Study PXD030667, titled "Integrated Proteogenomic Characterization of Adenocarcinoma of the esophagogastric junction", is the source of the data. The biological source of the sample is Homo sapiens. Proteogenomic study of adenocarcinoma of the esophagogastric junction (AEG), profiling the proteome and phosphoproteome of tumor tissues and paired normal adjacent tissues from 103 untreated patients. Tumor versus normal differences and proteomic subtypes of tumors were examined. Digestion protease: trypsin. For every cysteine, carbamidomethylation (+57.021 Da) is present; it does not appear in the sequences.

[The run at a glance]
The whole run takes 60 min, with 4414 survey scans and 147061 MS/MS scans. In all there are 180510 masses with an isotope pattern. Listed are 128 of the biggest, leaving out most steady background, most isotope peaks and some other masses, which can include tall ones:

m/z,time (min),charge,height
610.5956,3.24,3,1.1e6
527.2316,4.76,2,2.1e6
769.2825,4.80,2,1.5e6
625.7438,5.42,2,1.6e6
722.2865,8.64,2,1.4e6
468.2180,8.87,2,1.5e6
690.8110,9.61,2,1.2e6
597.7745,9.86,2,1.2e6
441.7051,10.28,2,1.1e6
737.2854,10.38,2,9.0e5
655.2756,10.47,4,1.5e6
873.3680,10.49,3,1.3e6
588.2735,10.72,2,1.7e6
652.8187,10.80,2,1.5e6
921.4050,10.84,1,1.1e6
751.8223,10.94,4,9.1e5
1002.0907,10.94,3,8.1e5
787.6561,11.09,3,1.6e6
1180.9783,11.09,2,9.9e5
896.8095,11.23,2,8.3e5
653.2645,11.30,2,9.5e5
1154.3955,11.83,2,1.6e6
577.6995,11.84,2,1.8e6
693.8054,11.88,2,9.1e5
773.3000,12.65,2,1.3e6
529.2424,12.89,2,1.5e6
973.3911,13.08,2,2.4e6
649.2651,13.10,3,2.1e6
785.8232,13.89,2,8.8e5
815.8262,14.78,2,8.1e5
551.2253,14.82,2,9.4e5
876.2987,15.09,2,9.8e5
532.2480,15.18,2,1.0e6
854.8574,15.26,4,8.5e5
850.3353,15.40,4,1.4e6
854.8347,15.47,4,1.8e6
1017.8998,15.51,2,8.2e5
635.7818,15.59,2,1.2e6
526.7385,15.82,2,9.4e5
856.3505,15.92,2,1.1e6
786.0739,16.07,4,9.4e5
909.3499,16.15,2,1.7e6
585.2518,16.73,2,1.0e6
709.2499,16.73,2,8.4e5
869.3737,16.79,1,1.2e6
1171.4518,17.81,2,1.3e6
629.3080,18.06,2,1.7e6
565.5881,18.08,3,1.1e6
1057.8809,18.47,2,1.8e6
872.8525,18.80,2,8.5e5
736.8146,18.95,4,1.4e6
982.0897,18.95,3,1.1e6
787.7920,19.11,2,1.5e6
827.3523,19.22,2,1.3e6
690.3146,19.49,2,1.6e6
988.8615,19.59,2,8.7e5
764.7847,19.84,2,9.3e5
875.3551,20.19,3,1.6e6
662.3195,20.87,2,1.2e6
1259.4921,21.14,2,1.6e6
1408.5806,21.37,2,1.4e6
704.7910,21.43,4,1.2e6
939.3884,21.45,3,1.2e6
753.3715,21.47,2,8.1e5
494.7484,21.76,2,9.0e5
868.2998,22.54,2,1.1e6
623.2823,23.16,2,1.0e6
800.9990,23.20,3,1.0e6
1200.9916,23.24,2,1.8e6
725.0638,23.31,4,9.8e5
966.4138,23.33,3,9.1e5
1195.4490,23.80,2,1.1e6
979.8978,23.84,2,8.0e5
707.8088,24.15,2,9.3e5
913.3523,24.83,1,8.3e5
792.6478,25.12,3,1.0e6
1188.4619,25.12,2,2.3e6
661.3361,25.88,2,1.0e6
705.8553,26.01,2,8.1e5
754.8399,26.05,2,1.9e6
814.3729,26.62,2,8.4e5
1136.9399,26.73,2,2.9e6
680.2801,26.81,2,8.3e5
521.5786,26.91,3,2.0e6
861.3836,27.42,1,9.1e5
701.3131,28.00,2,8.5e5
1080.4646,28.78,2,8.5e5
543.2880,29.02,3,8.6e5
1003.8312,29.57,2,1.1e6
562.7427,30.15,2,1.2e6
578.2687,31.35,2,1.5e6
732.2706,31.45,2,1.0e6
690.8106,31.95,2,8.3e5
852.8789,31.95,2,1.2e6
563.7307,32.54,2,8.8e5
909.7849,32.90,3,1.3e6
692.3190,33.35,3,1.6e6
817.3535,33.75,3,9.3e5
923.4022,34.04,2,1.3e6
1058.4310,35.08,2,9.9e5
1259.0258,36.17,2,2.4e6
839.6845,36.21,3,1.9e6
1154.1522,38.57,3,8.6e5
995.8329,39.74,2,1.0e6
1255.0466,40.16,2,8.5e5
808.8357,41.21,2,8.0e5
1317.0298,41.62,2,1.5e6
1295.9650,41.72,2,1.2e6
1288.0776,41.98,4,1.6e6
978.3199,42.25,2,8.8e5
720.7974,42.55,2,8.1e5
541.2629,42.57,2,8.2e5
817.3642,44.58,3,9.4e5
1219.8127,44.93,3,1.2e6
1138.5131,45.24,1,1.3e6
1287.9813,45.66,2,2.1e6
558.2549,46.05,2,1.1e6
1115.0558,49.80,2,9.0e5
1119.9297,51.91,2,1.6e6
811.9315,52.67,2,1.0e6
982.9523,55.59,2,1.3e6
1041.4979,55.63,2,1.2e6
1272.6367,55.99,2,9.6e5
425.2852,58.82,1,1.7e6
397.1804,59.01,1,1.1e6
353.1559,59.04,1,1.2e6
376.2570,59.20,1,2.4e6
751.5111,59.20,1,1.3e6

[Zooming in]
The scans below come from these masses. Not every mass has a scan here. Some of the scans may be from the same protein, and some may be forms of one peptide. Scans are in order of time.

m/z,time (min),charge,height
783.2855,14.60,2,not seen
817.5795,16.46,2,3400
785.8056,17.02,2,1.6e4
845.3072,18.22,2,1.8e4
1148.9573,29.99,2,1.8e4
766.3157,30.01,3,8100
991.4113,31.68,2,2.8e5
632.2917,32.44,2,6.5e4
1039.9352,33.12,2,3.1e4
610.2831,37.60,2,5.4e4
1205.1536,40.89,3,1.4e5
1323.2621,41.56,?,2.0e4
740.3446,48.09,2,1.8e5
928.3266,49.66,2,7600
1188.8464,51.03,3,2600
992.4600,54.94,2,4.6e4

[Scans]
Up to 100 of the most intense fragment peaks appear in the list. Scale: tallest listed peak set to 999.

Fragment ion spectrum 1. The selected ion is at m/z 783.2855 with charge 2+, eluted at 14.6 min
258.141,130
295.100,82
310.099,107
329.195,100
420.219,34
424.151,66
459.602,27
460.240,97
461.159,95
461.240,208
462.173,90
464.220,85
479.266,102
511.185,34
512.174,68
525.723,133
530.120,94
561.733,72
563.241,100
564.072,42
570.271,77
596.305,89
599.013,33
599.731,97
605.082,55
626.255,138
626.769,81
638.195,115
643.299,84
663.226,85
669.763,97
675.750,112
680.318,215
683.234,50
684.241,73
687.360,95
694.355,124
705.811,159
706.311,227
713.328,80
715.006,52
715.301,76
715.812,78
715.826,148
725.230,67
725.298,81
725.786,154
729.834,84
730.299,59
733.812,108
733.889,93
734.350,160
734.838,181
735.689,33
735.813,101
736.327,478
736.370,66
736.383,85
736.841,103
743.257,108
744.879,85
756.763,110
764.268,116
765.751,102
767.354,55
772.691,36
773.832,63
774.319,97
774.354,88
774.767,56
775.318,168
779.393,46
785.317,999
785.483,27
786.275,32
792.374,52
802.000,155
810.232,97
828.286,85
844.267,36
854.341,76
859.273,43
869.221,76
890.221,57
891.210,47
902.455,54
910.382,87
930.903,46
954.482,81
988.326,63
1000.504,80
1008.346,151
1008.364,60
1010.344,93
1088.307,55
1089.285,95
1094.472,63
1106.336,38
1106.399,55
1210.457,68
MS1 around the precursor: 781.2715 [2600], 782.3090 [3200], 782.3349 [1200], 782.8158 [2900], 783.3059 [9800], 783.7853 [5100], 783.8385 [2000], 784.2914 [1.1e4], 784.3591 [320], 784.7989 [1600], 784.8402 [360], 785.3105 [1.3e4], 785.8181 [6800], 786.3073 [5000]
Ion assignments:
y4	460.240
y6 +GY	680.318
y7 +S	767.354
y10 +S[+79.9663]GD	1106.399
b10	1106.336
y2-H2O	258.141
y11-H3PO4(2+)	561.733
y12-H3PO4(2+)	626.255
y13-H3PO4(2+)	669.763
b8-NH3	869.221
b10-H3PO4	1008.346
b10-H2O	1088.307
b10-NH3	1089.285
prec-NH3(2+)	774.767
Call: ESENS[+79.9663]GDSGYPSEK
Reliability: good
Also possible: n/a
From: Eukaryotic elongation factor 2 kinase (EEF2K, O00418)

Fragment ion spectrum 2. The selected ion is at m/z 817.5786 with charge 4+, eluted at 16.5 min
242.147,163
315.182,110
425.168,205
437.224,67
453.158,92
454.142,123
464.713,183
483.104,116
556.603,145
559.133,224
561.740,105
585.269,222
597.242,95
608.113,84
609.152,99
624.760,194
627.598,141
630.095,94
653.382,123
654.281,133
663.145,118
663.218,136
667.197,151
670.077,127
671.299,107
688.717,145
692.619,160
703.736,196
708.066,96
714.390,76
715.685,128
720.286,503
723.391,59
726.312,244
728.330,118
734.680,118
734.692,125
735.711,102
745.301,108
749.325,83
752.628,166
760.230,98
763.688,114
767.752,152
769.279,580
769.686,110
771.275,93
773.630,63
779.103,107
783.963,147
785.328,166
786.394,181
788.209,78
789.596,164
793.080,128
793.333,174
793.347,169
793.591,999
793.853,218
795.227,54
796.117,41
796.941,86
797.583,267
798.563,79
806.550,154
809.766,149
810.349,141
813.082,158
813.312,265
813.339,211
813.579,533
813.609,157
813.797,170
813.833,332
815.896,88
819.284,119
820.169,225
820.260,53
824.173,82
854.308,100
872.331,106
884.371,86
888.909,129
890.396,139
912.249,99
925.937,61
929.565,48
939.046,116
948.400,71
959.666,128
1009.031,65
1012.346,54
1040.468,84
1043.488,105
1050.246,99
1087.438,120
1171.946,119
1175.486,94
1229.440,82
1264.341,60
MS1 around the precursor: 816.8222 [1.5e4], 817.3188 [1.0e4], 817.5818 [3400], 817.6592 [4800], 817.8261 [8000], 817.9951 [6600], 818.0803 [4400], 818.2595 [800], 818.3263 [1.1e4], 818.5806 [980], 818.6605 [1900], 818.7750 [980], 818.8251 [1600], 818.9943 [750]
Ion assignments: no assignments
Call: not identified

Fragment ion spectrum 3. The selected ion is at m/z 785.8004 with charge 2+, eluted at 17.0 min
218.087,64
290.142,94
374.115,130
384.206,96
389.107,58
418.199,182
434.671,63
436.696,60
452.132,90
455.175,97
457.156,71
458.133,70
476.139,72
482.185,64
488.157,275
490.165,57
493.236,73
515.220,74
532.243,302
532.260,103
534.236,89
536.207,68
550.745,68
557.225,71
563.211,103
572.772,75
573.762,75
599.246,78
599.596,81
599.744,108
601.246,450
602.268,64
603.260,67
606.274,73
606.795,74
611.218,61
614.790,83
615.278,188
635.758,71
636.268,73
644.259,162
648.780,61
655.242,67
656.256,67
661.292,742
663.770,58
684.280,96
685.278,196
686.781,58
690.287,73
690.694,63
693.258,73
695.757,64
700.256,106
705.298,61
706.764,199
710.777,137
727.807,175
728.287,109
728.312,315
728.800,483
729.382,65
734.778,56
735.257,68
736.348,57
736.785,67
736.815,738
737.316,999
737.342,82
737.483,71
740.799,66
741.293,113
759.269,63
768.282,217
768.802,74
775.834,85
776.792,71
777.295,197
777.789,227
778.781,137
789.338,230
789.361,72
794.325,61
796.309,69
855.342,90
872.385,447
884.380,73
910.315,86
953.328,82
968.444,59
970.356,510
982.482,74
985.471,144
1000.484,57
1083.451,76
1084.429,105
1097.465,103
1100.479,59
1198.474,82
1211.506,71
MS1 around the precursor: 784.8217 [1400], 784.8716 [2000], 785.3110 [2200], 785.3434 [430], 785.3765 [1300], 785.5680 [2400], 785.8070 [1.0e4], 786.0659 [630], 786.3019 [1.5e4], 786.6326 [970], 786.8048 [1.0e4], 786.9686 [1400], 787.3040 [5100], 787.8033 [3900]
Ion assignments:
y2 +DR	290.142
y3 +Q	418.199
y4 +N	532.243
y5 +E	661.292
y6 +Q	789.338
y7 +T[+79.9663]	970.356
y8 +L	1083.451
y9(2+) +N	599.246
y10(2+) +E	663.770
y11(2+) +E	728.287
b3 +DEE	374.115
b4 +N	488.157
b5 +L	601.246
b7 +T[+79.9663]Q	910.315
y4-NH3	515.220
y5-NH3	644.259
y7-H3PO4	872.385
y7-NH3	953.328
y7-H3PO4(2+)	436.696
y8-H3PO4	985.471
y8-H3PO4(2+)	493.236
y10-H3PO4(2+)	614.790
y10-NH3(2+)	655.242
b6-H3PO4	684.280
prec-H3PO4(2+)	736.815
prec-H2O(2+)	776.792
prec-NH3(2+)	777.295
y9(2+)+i	599.744
prec-H3PO4(2+)+i	737.316
Call: DEENLT[+79.9663]QENQDR
Reliability: firm
Also possible: n/a
From: Alpha-1-antichymotrypsin (SERPINA3, P01011)

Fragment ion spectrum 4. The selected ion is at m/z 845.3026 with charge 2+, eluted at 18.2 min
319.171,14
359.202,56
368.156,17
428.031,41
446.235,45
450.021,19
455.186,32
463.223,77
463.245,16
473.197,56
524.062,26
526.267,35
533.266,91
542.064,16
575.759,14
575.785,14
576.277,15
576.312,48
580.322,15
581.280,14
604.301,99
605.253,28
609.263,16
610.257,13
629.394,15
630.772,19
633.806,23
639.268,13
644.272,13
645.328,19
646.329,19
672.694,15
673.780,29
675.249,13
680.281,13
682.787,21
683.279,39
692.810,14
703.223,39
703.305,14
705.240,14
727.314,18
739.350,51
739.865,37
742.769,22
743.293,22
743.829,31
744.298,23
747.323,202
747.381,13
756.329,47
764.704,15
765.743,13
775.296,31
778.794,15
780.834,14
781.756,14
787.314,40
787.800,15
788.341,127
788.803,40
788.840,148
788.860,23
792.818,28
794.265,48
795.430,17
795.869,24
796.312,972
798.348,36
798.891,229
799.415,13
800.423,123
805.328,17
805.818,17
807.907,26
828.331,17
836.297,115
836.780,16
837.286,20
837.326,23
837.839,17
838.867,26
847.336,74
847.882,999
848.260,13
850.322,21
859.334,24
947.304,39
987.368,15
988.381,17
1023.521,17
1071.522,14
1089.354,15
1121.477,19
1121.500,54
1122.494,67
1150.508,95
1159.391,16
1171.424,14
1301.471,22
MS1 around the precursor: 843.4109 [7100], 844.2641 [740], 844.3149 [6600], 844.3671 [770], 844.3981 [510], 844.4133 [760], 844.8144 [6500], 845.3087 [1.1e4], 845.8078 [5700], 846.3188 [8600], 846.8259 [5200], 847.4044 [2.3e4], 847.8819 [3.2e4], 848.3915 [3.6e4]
Ion assignments:
y3 +SGR	319.171
y5 +GS	463.223
y6 +L	576.312
y9 +EDS[+79.9663]	987.368
b5	703.223
b7 +ED	947.304
y7-H3PO4	645.328
y11-H3PO4	1171.424
b5-H3PO4	605.253
prec-H3PO4(2+)	796.312
prec-H2O(2+)	836.297
prec-NH3(2+)	836.780
prec-NH3(2+)+i	837.286
Call: KYES[+79.9663]DEDS[+79.9663]LGSSGR
Reliability: good
Also possible: n/a
From: Eukaryotic elongation factor 2 kinase (EEF2K, O00418)

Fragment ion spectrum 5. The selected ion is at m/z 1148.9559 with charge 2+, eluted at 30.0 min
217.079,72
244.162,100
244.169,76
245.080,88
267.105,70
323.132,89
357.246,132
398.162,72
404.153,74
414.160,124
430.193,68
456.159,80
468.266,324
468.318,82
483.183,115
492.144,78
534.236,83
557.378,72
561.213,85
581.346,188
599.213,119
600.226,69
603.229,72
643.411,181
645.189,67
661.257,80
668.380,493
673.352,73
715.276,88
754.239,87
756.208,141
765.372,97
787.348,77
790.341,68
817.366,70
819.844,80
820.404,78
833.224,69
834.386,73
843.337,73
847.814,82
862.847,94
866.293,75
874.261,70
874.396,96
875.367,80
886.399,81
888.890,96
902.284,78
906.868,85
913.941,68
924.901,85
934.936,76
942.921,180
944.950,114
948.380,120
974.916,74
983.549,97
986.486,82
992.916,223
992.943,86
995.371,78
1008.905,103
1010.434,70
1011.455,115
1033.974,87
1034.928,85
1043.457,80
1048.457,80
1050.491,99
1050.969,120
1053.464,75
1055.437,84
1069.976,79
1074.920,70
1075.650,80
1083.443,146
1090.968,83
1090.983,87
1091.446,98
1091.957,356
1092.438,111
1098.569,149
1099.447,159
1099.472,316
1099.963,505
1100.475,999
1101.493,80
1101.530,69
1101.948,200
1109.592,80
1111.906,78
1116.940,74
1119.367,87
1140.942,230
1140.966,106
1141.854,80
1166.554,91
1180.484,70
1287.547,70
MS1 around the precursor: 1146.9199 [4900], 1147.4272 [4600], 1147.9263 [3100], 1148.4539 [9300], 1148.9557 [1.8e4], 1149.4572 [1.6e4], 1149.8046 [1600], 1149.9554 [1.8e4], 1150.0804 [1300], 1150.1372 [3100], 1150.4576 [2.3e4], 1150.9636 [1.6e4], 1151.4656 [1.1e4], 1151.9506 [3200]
Ion assignments:
y4	468.266
y5 +L	581.346
y6 +S	668.380
y19(2+)	1091.446
y15-H3PO4(2+)	834.386
a2	217.079
prec-H3PO4(2+)	1099.963
Call: DEASEQSDEEDS[+79.9663]VQSLHGVR
Reliability: tentative
Also possible: DEASEQS[+79.9663]DEEDSVQSLHGVR - speculative; DEAS[+79.9663]EQSDEEDSVQSLHGVR - speculative
These differ only in where the modification sits.
From: Chordin-like protein 2 (CHRDL2, Q6WN34)

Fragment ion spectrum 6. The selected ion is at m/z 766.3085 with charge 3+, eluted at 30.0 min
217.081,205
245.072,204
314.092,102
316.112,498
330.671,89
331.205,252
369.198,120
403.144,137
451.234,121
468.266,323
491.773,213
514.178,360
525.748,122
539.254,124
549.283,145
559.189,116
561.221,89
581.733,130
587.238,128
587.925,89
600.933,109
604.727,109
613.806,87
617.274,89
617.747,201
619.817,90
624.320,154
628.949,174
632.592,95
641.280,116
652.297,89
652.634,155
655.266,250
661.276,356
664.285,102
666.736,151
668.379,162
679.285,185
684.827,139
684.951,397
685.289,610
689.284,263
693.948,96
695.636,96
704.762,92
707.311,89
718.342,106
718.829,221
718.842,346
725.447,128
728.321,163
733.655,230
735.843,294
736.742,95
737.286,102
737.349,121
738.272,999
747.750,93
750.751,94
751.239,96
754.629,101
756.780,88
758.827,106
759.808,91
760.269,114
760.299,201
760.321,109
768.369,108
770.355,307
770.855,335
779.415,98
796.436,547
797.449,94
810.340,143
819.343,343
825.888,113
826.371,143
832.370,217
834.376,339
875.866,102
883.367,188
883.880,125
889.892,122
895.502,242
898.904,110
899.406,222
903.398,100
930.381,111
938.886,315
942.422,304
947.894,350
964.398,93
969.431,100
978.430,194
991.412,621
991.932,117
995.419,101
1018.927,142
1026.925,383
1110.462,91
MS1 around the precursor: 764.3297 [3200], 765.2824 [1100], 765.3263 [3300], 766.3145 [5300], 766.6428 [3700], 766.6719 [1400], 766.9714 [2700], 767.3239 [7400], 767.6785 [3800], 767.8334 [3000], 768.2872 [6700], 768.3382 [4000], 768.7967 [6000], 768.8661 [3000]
Ion assignments:
y3 +GVR	331.205
y4 +H	468.266
y6 +SL	668.379
y7 +Q	796.436
y8 +V	895.502
y9(2+) +S	491.773
y10(2+) +D	549.283
y11(2+) +E	613.806
y13(2+) +DE	735.843
y14(2+) +S[+79.9663]	819.343
y15(2+) +Q	883.367
y16(2+) +E	947.894
y17(2+) +S	991.412
y17(3+)	661.276
y18(2+) +A	1026.925
y18(3+)	684.951
b2 +DE	245.072
b3 +A	316.112
b4 +S	403.144
y4-NH3	451.234
y7-NH3	779.415
y14-H3PO4(2+)	770.355
y14-H2O(2+)	810.340
y15-H3PO4(2+)	834.376
y16-H3PO4(2+)	898.904
y16-H2O(2+)	938.886
y17-H3PO4(2+)	942.422
b5-H2O	514.178
a2	217.081
prec-H3PO4(3+)	733.655
prec-H2O(3+)	760.299
y18(3+)+i	685.289
y14-H3PO4(2+)+i	770.855
y16-H3PO4(2+)+i	899.406
Call: DEASEQS[+79.9663]DEEDSVQSLHGVR
Reliability: firm
Also possible: n/a
From: Chordin-like protein 2 (CHRDL2, Q6WN34)

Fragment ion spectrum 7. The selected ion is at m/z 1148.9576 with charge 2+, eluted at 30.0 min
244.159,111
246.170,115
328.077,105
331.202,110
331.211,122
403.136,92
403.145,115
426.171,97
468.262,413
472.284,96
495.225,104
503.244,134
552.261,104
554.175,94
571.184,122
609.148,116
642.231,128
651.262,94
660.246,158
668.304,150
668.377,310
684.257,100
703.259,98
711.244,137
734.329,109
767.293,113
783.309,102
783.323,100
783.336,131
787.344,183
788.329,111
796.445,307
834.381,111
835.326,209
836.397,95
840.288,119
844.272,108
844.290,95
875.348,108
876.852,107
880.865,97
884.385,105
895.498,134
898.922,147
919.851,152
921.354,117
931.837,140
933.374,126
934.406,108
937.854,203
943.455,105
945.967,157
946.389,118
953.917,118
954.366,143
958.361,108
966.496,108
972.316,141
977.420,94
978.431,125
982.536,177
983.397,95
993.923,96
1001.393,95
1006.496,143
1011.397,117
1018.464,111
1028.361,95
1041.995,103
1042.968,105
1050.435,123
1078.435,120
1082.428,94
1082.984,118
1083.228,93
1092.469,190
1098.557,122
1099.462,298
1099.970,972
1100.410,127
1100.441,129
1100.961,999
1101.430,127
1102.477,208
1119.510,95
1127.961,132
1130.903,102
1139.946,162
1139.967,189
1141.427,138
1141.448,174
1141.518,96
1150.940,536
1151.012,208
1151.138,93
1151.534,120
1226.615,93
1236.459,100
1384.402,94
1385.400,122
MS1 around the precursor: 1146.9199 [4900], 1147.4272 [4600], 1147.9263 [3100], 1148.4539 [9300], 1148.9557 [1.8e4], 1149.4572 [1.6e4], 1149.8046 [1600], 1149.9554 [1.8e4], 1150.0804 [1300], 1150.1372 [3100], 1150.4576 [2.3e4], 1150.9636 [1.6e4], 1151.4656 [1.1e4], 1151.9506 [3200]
The same neutral mass as scan 6, at another charge and at about the same time. Recurring here: scan 6's b4, y3, y4, y6, y7 and y8.
Ion assignments:
y3 +GVR	331.211
y4 +H	468.262
y6 +SL	668.377
y7 +Q	796.445
y8 +V	895.498
y9 +S	982.536
y11 +ED	1226.615
b4	403.145
b6 +EQ	660.246
y15-H3PO4(2+)	834.381
y16-H3PO4(2+)	898.922
y19-H2O(2+)	1082.428
b6-H2O	642.231
b8-H3PO4	844.290
b12-H2O	1384.402
b12-NH3	1385.400
prec-H3PO4(2+)	1099.970
prec-H2O(2+)	1139.967
Call: DEASEQS[+79.9663]DEEDSVQSLHGVR
Reliability: firm
Also possible: n/a
From: Chordin-like protein 2 (CHRDL2, Q6WN34)

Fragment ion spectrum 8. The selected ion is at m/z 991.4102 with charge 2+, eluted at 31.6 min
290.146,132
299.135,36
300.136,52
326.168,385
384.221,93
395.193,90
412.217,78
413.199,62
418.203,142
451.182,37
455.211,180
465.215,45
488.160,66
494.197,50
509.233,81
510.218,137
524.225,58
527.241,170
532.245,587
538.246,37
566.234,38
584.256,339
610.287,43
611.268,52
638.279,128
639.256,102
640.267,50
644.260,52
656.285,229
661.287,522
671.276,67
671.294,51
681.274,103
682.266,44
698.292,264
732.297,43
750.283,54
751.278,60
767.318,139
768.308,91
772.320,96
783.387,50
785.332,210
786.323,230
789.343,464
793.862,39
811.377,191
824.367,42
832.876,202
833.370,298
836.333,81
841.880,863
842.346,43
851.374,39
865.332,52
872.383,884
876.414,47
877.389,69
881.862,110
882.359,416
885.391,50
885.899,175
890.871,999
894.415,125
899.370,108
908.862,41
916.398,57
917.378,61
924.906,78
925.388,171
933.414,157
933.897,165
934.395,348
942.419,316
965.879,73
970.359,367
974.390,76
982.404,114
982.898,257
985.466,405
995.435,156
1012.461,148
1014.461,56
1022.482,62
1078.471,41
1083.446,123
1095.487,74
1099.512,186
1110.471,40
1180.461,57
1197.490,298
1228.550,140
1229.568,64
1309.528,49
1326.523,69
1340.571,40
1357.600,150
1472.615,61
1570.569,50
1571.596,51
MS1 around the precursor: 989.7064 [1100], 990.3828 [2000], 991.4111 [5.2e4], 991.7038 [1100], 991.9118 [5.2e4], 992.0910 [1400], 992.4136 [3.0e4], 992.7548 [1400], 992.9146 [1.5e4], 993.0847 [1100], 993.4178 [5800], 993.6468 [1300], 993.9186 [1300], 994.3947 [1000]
Relative to scan 3, this peptide measures about 411.22 Da heavier. The peaks in common include scan 3's y2, y3, y4, y5, y6, y7 and y8. Moved by the same mass: that scan's b3 to 785.332 (b7 here), b4 to 899.370 (b8 here), b5 to 1012.461 (b9 here).
Ion assignments:
y2 +DR	290.146
y3 +Q	418.203
y4 +N	532.245
y5 +E	661.287
y6 +Q	789.343
y7 +T[+79.9663]	970.359
y8 +L	1083.446
y9 +N	1197.490
y10 +E	1326.523
y13(2+) +LDE	842.346
y14(2+) +P	890.871
y15(2+) +S	934.395
b3 +NSP	299.135
b4 +L	412.217
b5 +D	527.241
b6 +E	656.285
b7 +E	785.332
b8 +N	899.370
b9 +L	1012.461
y5-NH3	644.260
y6-NH3	772.320
y7-H3PO4	872.383
y8-H3PO4	985.466
y9-H3PO4	1099.512
y9-NH3	1180.461
y10-H3PO4	1228.550
y11-H3PO4	1357.600
y12-H3PO4	1472.615
y14-H3PO4(2+)	841.880
y14-H2O(2+)	881.862
y15-H3PO4(2+)	885.391
y15-H2O(2+)	925.388
b4-NH3	395.193
b5-H2O	509.233
b5-NH3	510.218
b6-H2O	638.279
b6-NH3	639.256
b7-H2O	767.318
b7-NH3	768.308
b8-NH3	882.359
b9-NH3	995.435
b10-H3PO4	1095.487
a4	384.221
prec-H3PO4(2+)	942.419
prec-H2O(2+)	982.404
prec-NH3(2+)	982.898
int(PLD)	326.168
int(SPLD)	413.199
int(PLDE)	455.211
int(DEEN)	488.160
int(PLDEE)	584.256
int(PLDEEN)	698.292
Call: NSPLDEENLT[+79.9663]QENQDR
Reliability: firm
Also possible: n/a
From: Alpha-1-antichymotrypsin (SERPINA3, P01011)

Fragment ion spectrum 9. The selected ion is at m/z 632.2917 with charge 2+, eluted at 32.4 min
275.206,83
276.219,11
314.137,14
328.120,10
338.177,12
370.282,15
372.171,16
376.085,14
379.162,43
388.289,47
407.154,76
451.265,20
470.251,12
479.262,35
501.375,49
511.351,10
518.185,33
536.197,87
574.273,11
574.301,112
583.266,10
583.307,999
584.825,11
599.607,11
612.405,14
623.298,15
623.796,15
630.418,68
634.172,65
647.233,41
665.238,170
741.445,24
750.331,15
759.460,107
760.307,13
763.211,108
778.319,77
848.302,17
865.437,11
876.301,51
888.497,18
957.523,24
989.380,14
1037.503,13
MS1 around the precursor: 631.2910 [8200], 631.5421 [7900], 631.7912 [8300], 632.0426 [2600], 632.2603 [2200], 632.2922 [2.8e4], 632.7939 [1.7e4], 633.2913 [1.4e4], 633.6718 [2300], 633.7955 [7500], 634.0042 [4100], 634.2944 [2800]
Ion assignments:
y2 +KK	275.206
y3 +L	388.289
y4 +L	501.375
b6	763.211
b7 +L	876.301
b8 +L	989.380
y3-H2O	370.282
b6-H3PO4	665.238
b7-H3PO4	778.319
a7	848.302
prec-H3PO4(2+)	583.307
prec-H2O(2+)	623.298
prec-H2O(2+)+i	623.796
Call: SFNCSS[+79.9663]LLKK
Reliability: speculative
Also possible: SFNCS[+79.9663]SLLKK - speculative; S[+79.9663]FNCSSLLKK - speculative
These differ only in where the modification sits.
From: Zinc finger protein 28 (ZNF28, P17035) (or a close relative)

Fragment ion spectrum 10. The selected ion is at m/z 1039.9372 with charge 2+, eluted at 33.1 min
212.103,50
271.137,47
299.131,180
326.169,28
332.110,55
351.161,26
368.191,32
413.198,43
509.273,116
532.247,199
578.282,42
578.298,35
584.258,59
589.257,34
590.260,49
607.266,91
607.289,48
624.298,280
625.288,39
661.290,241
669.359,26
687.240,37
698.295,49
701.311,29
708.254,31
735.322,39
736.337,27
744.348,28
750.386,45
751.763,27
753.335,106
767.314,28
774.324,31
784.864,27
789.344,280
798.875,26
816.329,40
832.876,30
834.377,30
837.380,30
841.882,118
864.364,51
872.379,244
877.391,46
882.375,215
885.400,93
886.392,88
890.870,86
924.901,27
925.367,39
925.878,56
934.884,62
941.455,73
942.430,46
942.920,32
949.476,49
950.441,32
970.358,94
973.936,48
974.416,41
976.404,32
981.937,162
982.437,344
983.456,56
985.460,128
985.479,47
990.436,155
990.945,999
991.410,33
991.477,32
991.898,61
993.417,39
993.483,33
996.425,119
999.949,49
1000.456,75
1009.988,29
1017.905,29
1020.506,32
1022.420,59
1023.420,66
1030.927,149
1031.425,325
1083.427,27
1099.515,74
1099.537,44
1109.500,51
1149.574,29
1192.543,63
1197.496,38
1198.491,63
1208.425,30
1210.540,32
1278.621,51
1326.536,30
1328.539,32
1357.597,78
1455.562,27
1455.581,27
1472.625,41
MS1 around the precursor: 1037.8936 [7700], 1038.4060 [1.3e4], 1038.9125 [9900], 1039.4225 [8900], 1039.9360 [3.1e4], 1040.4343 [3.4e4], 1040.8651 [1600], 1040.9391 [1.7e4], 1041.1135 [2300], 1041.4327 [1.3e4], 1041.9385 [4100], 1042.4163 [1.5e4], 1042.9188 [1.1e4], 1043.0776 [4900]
Compared with scan 8, this peptide measures about 97.05 Da heavier. The peaks in common include that scan's y4, y5, y6, y7, y8, y9, y10 and y14(2+). Shifted by that mass: that scan's b4 to 509.273 (b5 here), b5 to 624.298 (b6 here), b6 to 753.335 (b7 here), b7 to 882.375 (b8 here), b8 to 996.425 (b9 here).
Ion assignments:
y4	532.247
y5 +E	661.290
y6 +Q	789.344
y7 +T[+79.9663]	970.358
y8 +L	1083.427
y9 +N	1197.496
y10 +E	1326.536
y11 +E	1455.581
y14(2+) +PLD	890.870
y16(2+) +NS	991.410
b2 +PN	212.103
b3 +S	299.131
b5 +PL	509.273
b6 +D	624.298
b7 +E	753.335
b8 +E	882.375
b9 +N	996.425
b10 +L	1109.500
y7-H3PO4	872.379
y8-H3PO4	985.479
y9-H3PO4	1099.515
y11-H3PO4	1357.597
y12-H3PO4	1472.625
y14-H3PO4(2+)	841.882
y15-H3PO4(2+)	885.400
y15-H2O(2+)	925.367
y15-NH3(2+)	925.878
y16-H3PO4(2+)	942.430
b6-NH3	607.266
b7-H2O	735.322
b8-H2O	864.364
b11-H3PO4	1192.543
a3	271.137
prec-H3PO4(2+)	990.945
prec-H2O(2+)	1030.927
prec-NH3(2+)	1031.425
int(PLD)	326.169
int(PLDEE)	584.258
int(PLDEEN)	698.295
Call: PNSPLDEENLT[+79.9663]QENQDR
Reliability: firm
Also possible: n/a
From: Alpha-1-antichymotrypsin (SERPINA3, P01011)

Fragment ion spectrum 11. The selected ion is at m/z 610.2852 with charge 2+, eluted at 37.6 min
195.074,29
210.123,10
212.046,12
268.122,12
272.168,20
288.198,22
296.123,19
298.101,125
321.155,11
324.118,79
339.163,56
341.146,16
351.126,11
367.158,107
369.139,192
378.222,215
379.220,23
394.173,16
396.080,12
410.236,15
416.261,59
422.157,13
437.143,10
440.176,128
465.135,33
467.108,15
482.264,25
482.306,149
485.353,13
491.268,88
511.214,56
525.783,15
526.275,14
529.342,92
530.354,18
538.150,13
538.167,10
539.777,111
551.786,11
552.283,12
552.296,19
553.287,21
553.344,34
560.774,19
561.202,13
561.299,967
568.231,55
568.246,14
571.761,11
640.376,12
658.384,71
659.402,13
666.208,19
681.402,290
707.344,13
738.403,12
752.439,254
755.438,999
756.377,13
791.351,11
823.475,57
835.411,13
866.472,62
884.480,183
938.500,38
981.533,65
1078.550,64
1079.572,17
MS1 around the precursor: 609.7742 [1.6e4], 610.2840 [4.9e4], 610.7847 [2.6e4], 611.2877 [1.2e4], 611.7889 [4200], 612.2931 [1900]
Ion assignments:
y2 +LR	288.198
y3 +Q	416.261
y4 +L	529.342
y5 +E	658.384
y6 +P	755.438
y6(2+)	378.222
y7 +E	884.480
y8 +P	981.533
y8(2+)	491.268
b4	465.135
y5-H2O	640.376
y6-NH3	738.403
y7-H2O	866.472
y8-H2O(2+)	482.264
y9-H3PO4(2+)	525.783
b4-H3PO4	367.158
a4	437.143
prec-H3PO4(2+)	561.299
Call: AS[+79.9663]PEPELQLR
Reliability: firm
Also possible: n/a
From: Interferon-induced helicase C domain-containing protein 1 (IFIH1, Q9BYX4)

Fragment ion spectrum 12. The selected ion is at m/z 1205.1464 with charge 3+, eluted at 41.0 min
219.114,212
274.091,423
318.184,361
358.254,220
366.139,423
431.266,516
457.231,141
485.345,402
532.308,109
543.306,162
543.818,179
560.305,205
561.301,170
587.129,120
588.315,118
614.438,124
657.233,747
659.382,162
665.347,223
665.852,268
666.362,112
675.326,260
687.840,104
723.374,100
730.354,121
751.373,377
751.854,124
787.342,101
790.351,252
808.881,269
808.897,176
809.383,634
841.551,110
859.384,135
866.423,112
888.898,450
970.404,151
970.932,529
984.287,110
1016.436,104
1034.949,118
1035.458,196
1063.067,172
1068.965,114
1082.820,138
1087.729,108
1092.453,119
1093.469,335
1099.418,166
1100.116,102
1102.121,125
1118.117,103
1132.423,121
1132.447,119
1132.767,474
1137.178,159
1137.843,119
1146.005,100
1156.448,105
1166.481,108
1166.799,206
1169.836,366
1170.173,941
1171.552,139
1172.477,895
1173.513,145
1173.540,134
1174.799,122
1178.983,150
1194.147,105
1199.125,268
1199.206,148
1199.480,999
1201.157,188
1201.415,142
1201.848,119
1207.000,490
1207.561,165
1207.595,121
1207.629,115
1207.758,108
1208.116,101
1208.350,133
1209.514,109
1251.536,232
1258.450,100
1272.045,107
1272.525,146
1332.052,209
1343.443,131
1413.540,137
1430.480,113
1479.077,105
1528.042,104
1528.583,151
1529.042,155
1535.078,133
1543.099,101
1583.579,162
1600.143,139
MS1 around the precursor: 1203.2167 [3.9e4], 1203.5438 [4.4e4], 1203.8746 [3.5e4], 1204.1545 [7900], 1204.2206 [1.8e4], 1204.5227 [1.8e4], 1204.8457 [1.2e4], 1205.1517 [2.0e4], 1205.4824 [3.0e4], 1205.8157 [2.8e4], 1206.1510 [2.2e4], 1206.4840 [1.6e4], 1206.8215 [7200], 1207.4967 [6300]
Ion assignments:
y4	485.345
y7 +DLK	841.551
y9(2+) +ED	543.306
y11(2+) +ED	665.347
y13(2+) +GD	751.373
y14(2+) +D	808.881
y15(2+) +C	888.898
y17(2+) +EY	1034.949
y18(2+) +D	1092.453
y21(2+) +GGD	1207.000
y28(3+)	1099.418
b2 +FA	219.114
b3 +V	318.184
b4 +I	431.266
b5 +E	560.305
b6 +D	675.326
b7 +D	790.351
b10 +S[+79.9663]DE	1201.415
b11 +G	1258.450
b13 +GD	1430.480
y27-H3PO4(2+)	1543.099
y27-NH3(2+)	1583.579
b8-H3PO4	859.384
a5	532.308
prec-H3PO4(3+)	1172.477
prec-H2O(3+)	1199.125
prec-NH3(3+)	1199.480
int(VIED)	457.231
y11(2+)+i	665.852
y17(2+)+i	1035.458
Call: FAVIEDDS[+79.9663]DEGGDDEYCDGDEDEDDLKKPLK
Reliability: firm
Also possible: n/a
From: Interferon-induced helicase C domain-containing protein 1 (IFIH1, Q9BYX4)

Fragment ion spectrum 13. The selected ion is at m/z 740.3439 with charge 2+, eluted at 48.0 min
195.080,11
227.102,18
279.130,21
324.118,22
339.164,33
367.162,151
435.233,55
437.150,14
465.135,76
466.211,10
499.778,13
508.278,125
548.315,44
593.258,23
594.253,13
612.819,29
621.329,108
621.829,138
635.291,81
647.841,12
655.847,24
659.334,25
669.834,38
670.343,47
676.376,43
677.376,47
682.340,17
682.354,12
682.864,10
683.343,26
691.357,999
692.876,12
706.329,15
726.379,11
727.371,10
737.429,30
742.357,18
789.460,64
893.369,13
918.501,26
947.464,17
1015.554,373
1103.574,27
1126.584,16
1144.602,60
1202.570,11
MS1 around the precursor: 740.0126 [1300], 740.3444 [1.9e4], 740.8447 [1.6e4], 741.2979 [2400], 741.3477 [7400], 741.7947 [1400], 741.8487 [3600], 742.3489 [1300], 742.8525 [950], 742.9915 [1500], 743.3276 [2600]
Compared with scan 11, the neutral mass is about 260.12 Da heavier. The peaks in common include that scan's b4. Moved by the same mass: scan 11's y2 to 548.315 (y4 here), y3 to 676.376 (y5 here), y4 to 789.460 (y6 here), y5 to 918.501 (y7 here), y6 to 1015.554 (y8 here).
Ion assignments:
y2 +PY	279.130
y3 +R	435.233
y4 +L	548.315
y5 +Q	676.376
y6 +L	789.460
y7 +E	918.501
y8 +P	1015.554
y8(2+)	508.278
y9 +E	1144.602
y10(2+) +P	621.329
b4	465.135
y9-H2O	1126.584
y10-NH3(2+)	612.819
b4-H3PO4	367.162
b6-H3PO4	593.258
b7-H3PO4	706.329
b10-H3PO4	1103.574
prec-H3PO4(2+)	691.357
int(PE)	227.102
int(PELQLR)	737.429
y10(2+)+i	621.829
Call: AS[+79.9663]PEPELQLRPY
Reliability: firm
Also possible: n/a
From: Interferon-induced helicase C domain-containing protein 1 (IFIH1, Q9BYX4)

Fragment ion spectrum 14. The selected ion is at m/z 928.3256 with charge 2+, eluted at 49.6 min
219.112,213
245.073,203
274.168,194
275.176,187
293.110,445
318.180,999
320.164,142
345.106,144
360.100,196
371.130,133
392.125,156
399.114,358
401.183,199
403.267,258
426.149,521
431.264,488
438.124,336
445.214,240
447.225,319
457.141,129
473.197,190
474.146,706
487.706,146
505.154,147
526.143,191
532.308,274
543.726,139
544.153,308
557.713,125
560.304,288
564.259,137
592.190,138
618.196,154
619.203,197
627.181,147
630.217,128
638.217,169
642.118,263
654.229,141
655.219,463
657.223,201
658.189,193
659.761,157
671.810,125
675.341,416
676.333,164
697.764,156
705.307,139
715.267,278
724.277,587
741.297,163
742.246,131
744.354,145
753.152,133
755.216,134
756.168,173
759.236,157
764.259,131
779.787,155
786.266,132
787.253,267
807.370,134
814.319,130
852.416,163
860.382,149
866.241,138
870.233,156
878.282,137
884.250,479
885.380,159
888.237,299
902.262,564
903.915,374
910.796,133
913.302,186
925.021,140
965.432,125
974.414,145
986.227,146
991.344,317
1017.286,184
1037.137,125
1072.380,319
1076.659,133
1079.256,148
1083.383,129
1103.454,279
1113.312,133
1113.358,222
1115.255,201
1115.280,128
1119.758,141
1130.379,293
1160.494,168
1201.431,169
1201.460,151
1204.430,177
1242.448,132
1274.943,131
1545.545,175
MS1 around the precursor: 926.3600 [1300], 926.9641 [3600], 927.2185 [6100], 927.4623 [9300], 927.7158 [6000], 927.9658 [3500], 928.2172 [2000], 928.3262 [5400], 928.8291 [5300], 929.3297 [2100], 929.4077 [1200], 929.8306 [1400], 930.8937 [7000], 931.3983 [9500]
Compared with scan 12, the neutral mass is about 1757.78 Da lighter. The peaks in common include that scan's b2, b3, b4, b5, b6 and b10.
Ion assignments:
y3 +DEY	426.149
y6 +GGD	655.219
b2 +FA	219.112
b3 +V	318.180
b4 +I	431.264
b5 +E	560.304
b6 +D	675.341
b9 +DS[+79.9663]D	1072.380
b10 +E	1201.431
b14	1545.545
y2-H2O	293.110
b9-H3PO4	974.414
b10-H3PO4	1103.454
a4	403.267
a5	532.308
int(GGDD)	345.106
int(EDD)	360.100
Call: FAVIEDDS[+79.9663]DEGGDDEY
Reliability: firm
Also possible: n/a
From: Interferon-induced helicase C domain-containing protein 1 (IFIH1, Q9BYX4)

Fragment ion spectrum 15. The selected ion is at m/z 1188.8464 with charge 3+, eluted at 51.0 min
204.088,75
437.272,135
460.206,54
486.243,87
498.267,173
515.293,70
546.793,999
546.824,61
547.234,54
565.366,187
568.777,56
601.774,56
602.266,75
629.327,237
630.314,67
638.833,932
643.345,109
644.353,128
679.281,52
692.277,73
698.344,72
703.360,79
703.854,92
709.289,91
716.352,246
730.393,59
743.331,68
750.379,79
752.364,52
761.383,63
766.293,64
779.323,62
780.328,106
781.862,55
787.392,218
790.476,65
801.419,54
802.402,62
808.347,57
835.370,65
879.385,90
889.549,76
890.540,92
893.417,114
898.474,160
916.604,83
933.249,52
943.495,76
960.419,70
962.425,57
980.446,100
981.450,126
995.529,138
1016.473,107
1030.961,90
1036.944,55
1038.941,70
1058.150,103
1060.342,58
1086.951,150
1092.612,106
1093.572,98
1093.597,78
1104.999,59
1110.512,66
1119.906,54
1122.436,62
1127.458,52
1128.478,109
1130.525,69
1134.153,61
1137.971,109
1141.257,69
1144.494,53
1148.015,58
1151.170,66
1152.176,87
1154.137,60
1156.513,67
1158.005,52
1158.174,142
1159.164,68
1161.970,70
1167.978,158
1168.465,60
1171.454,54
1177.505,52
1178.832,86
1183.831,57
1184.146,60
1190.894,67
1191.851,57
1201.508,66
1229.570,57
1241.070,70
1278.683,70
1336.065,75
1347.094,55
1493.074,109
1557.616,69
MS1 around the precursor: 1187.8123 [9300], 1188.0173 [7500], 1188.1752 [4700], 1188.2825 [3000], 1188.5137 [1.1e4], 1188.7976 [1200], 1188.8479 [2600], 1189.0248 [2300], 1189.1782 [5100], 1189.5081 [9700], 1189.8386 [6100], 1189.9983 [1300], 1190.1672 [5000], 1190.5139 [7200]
Ion assignments:
y6	709.289
y7 +A	780.328
y8 +I	893.417
y21(2+)	1241.070
y10-NH3(2+)	568.777
Call: KASCTSSSSSTNYSIQNTPS[+79.9663]KN[+0.9840]IFIAGCSEEK
Reliability: speculative
Also possible: KASCTSSSSSTNYSIQN[+0.9840]TPS[+79.9663]KNIFIAGCSEEK - speculative; KASCTSSSSSTN[+0.9840]YSIQNTPS[+79.9663]KNIFIAGCSEEK - speculative
From: Granule associated Rac and RHOG effector protein 1 (GARRE1, O15063), if the peptide is right

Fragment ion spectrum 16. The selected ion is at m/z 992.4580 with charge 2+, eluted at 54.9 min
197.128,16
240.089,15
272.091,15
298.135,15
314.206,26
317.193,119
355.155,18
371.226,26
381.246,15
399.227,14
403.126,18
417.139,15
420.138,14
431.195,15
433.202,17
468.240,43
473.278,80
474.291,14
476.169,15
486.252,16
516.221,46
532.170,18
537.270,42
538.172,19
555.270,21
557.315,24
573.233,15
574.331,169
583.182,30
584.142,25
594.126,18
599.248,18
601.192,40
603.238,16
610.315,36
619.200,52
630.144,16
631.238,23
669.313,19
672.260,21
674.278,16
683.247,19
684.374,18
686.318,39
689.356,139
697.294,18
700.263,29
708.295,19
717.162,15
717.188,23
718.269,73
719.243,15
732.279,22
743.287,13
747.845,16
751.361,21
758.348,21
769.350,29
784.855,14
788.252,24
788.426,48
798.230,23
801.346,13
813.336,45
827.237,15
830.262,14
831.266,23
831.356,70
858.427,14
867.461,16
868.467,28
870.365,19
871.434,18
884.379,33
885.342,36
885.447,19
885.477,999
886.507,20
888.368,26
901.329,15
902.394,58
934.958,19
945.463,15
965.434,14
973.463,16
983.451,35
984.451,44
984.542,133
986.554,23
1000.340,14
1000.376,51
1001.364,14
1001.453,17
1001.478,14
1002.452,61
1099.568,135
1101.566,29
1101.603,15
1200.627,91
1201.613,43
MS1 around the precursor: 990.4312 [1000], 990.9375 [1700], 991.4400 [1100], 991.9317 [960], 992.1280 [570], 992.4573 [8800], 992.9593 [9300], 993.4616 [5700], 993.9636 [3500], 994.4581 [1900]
Ion assignments:
y3 +AAR	317.193
y5 +GV	473.278
y6 +T	574.331
y7 +D	689.356
y8 +V	788.426
y9 +P	885.477
y10 +V	984.542
y11 +D	1099.568
y12 +T	1200.627
b4	371.226
b5 +D	486.252
b8 +S[+79.9663]MT	885.342
b9 +D	1000.376
y4-NH3	399.227
y6-NH3	557.315
y9-H2O	867.461
y9-NH3	868.467
y15-H3PO4(2+)	758.348
y17-H3PO4(2+)	858.427
b5-H2O	468.240
b6-H3PO4	555.270
b7-H3PO4	686.318
b9-H3PO4	902.394
b10-H3PO4	1001.453
prec-H2O(2+)	983.451
int(VP)	197.128
int(LLS)	314.206
Call: GLLSDS[+79.9663]MTDVPVDTGVAAR
Reliability: good
Also possible: n/a
From: Tumor protein D54 (TPD52L2, O43399)

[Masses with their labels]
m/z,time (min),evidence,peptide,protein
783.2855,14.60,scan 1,ESENS[+79.9663]GDSGYPSEK,EEF2K
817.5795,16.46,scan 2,unknown,-
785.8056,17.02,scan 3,DEENLT[+79.9663]QENQDR,SERPINA3
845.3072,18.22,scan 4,KYES[+79.9663]DEDS[+79.9663]LGSSGR,EEF2K
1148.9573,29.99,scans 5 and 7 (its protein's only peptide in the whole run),DEASEQS[+79.9663]DEEDSVQSLHGVR,CHRDL2 (rests on one peptide)
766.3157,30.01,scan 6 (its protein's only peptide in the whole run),DEASEQS[+79.9663]DEEDSVQSLHGVR,CHRDL2 (rests on one peptide)
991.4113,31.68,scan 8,NSPLDEENLT[+79.9663]QENQDR,SERPINA3
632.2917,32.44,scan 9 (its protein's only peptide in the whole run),SFNCSS[+79.9663]LLKK (site uncertain),ZNF28 (or a close relative) (rests on one peptide)
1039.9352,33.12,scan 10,PNSPLDEENLT[+79.9663]QENQDR,SERPINA3
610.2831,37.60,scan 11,AS[+79.9663]PEPELQLR,IFIH1
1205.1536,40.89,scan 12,FAVIEDDS[+79.9663]DEGGDDEYCDGDEDEDDLKKPLK,IFIH1
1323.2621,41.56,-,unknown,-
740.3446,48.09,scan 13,AS[+79.9663]PEPELQLRPY,IFIH1
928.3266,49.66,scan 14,FAVIEDDS[+79.9663]DEGGDDEY,IFIH1
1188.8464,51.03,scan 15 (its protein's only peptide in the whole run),KASCTSSSSSTNYSIQNTPS[+79.9663]KN[+0.9840]IFIAGCSEEK (only a guess),"GARRE1, if the peptide is right (rests on one peptide)"
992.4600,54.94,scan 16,GLLSDS[+79.9663]MTDVPVDTGVAAR,TPD52L2

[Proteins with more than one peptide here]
- Scans 1 and 4: 2 peptides of Eukaryotic elongation factor 2 kinase (EEF2K, O00418). These scans cover residues 434-447 and 467-480 of its 725 residues.
- Scans 3, 8 and 10: 3 peptides of Alpha-1-antichymotrypsin (SERPINA3, P01011). These scans cover residues 25-41 of its 423 residues.
- Scans 11, 12, 13 and 14: 4 peptides of Interferon-induced helicase C domain-containing protein 1 (IFIH1, Q9BYX4). These scans cover residues 300-311 and 638-668 of its 1025 residues.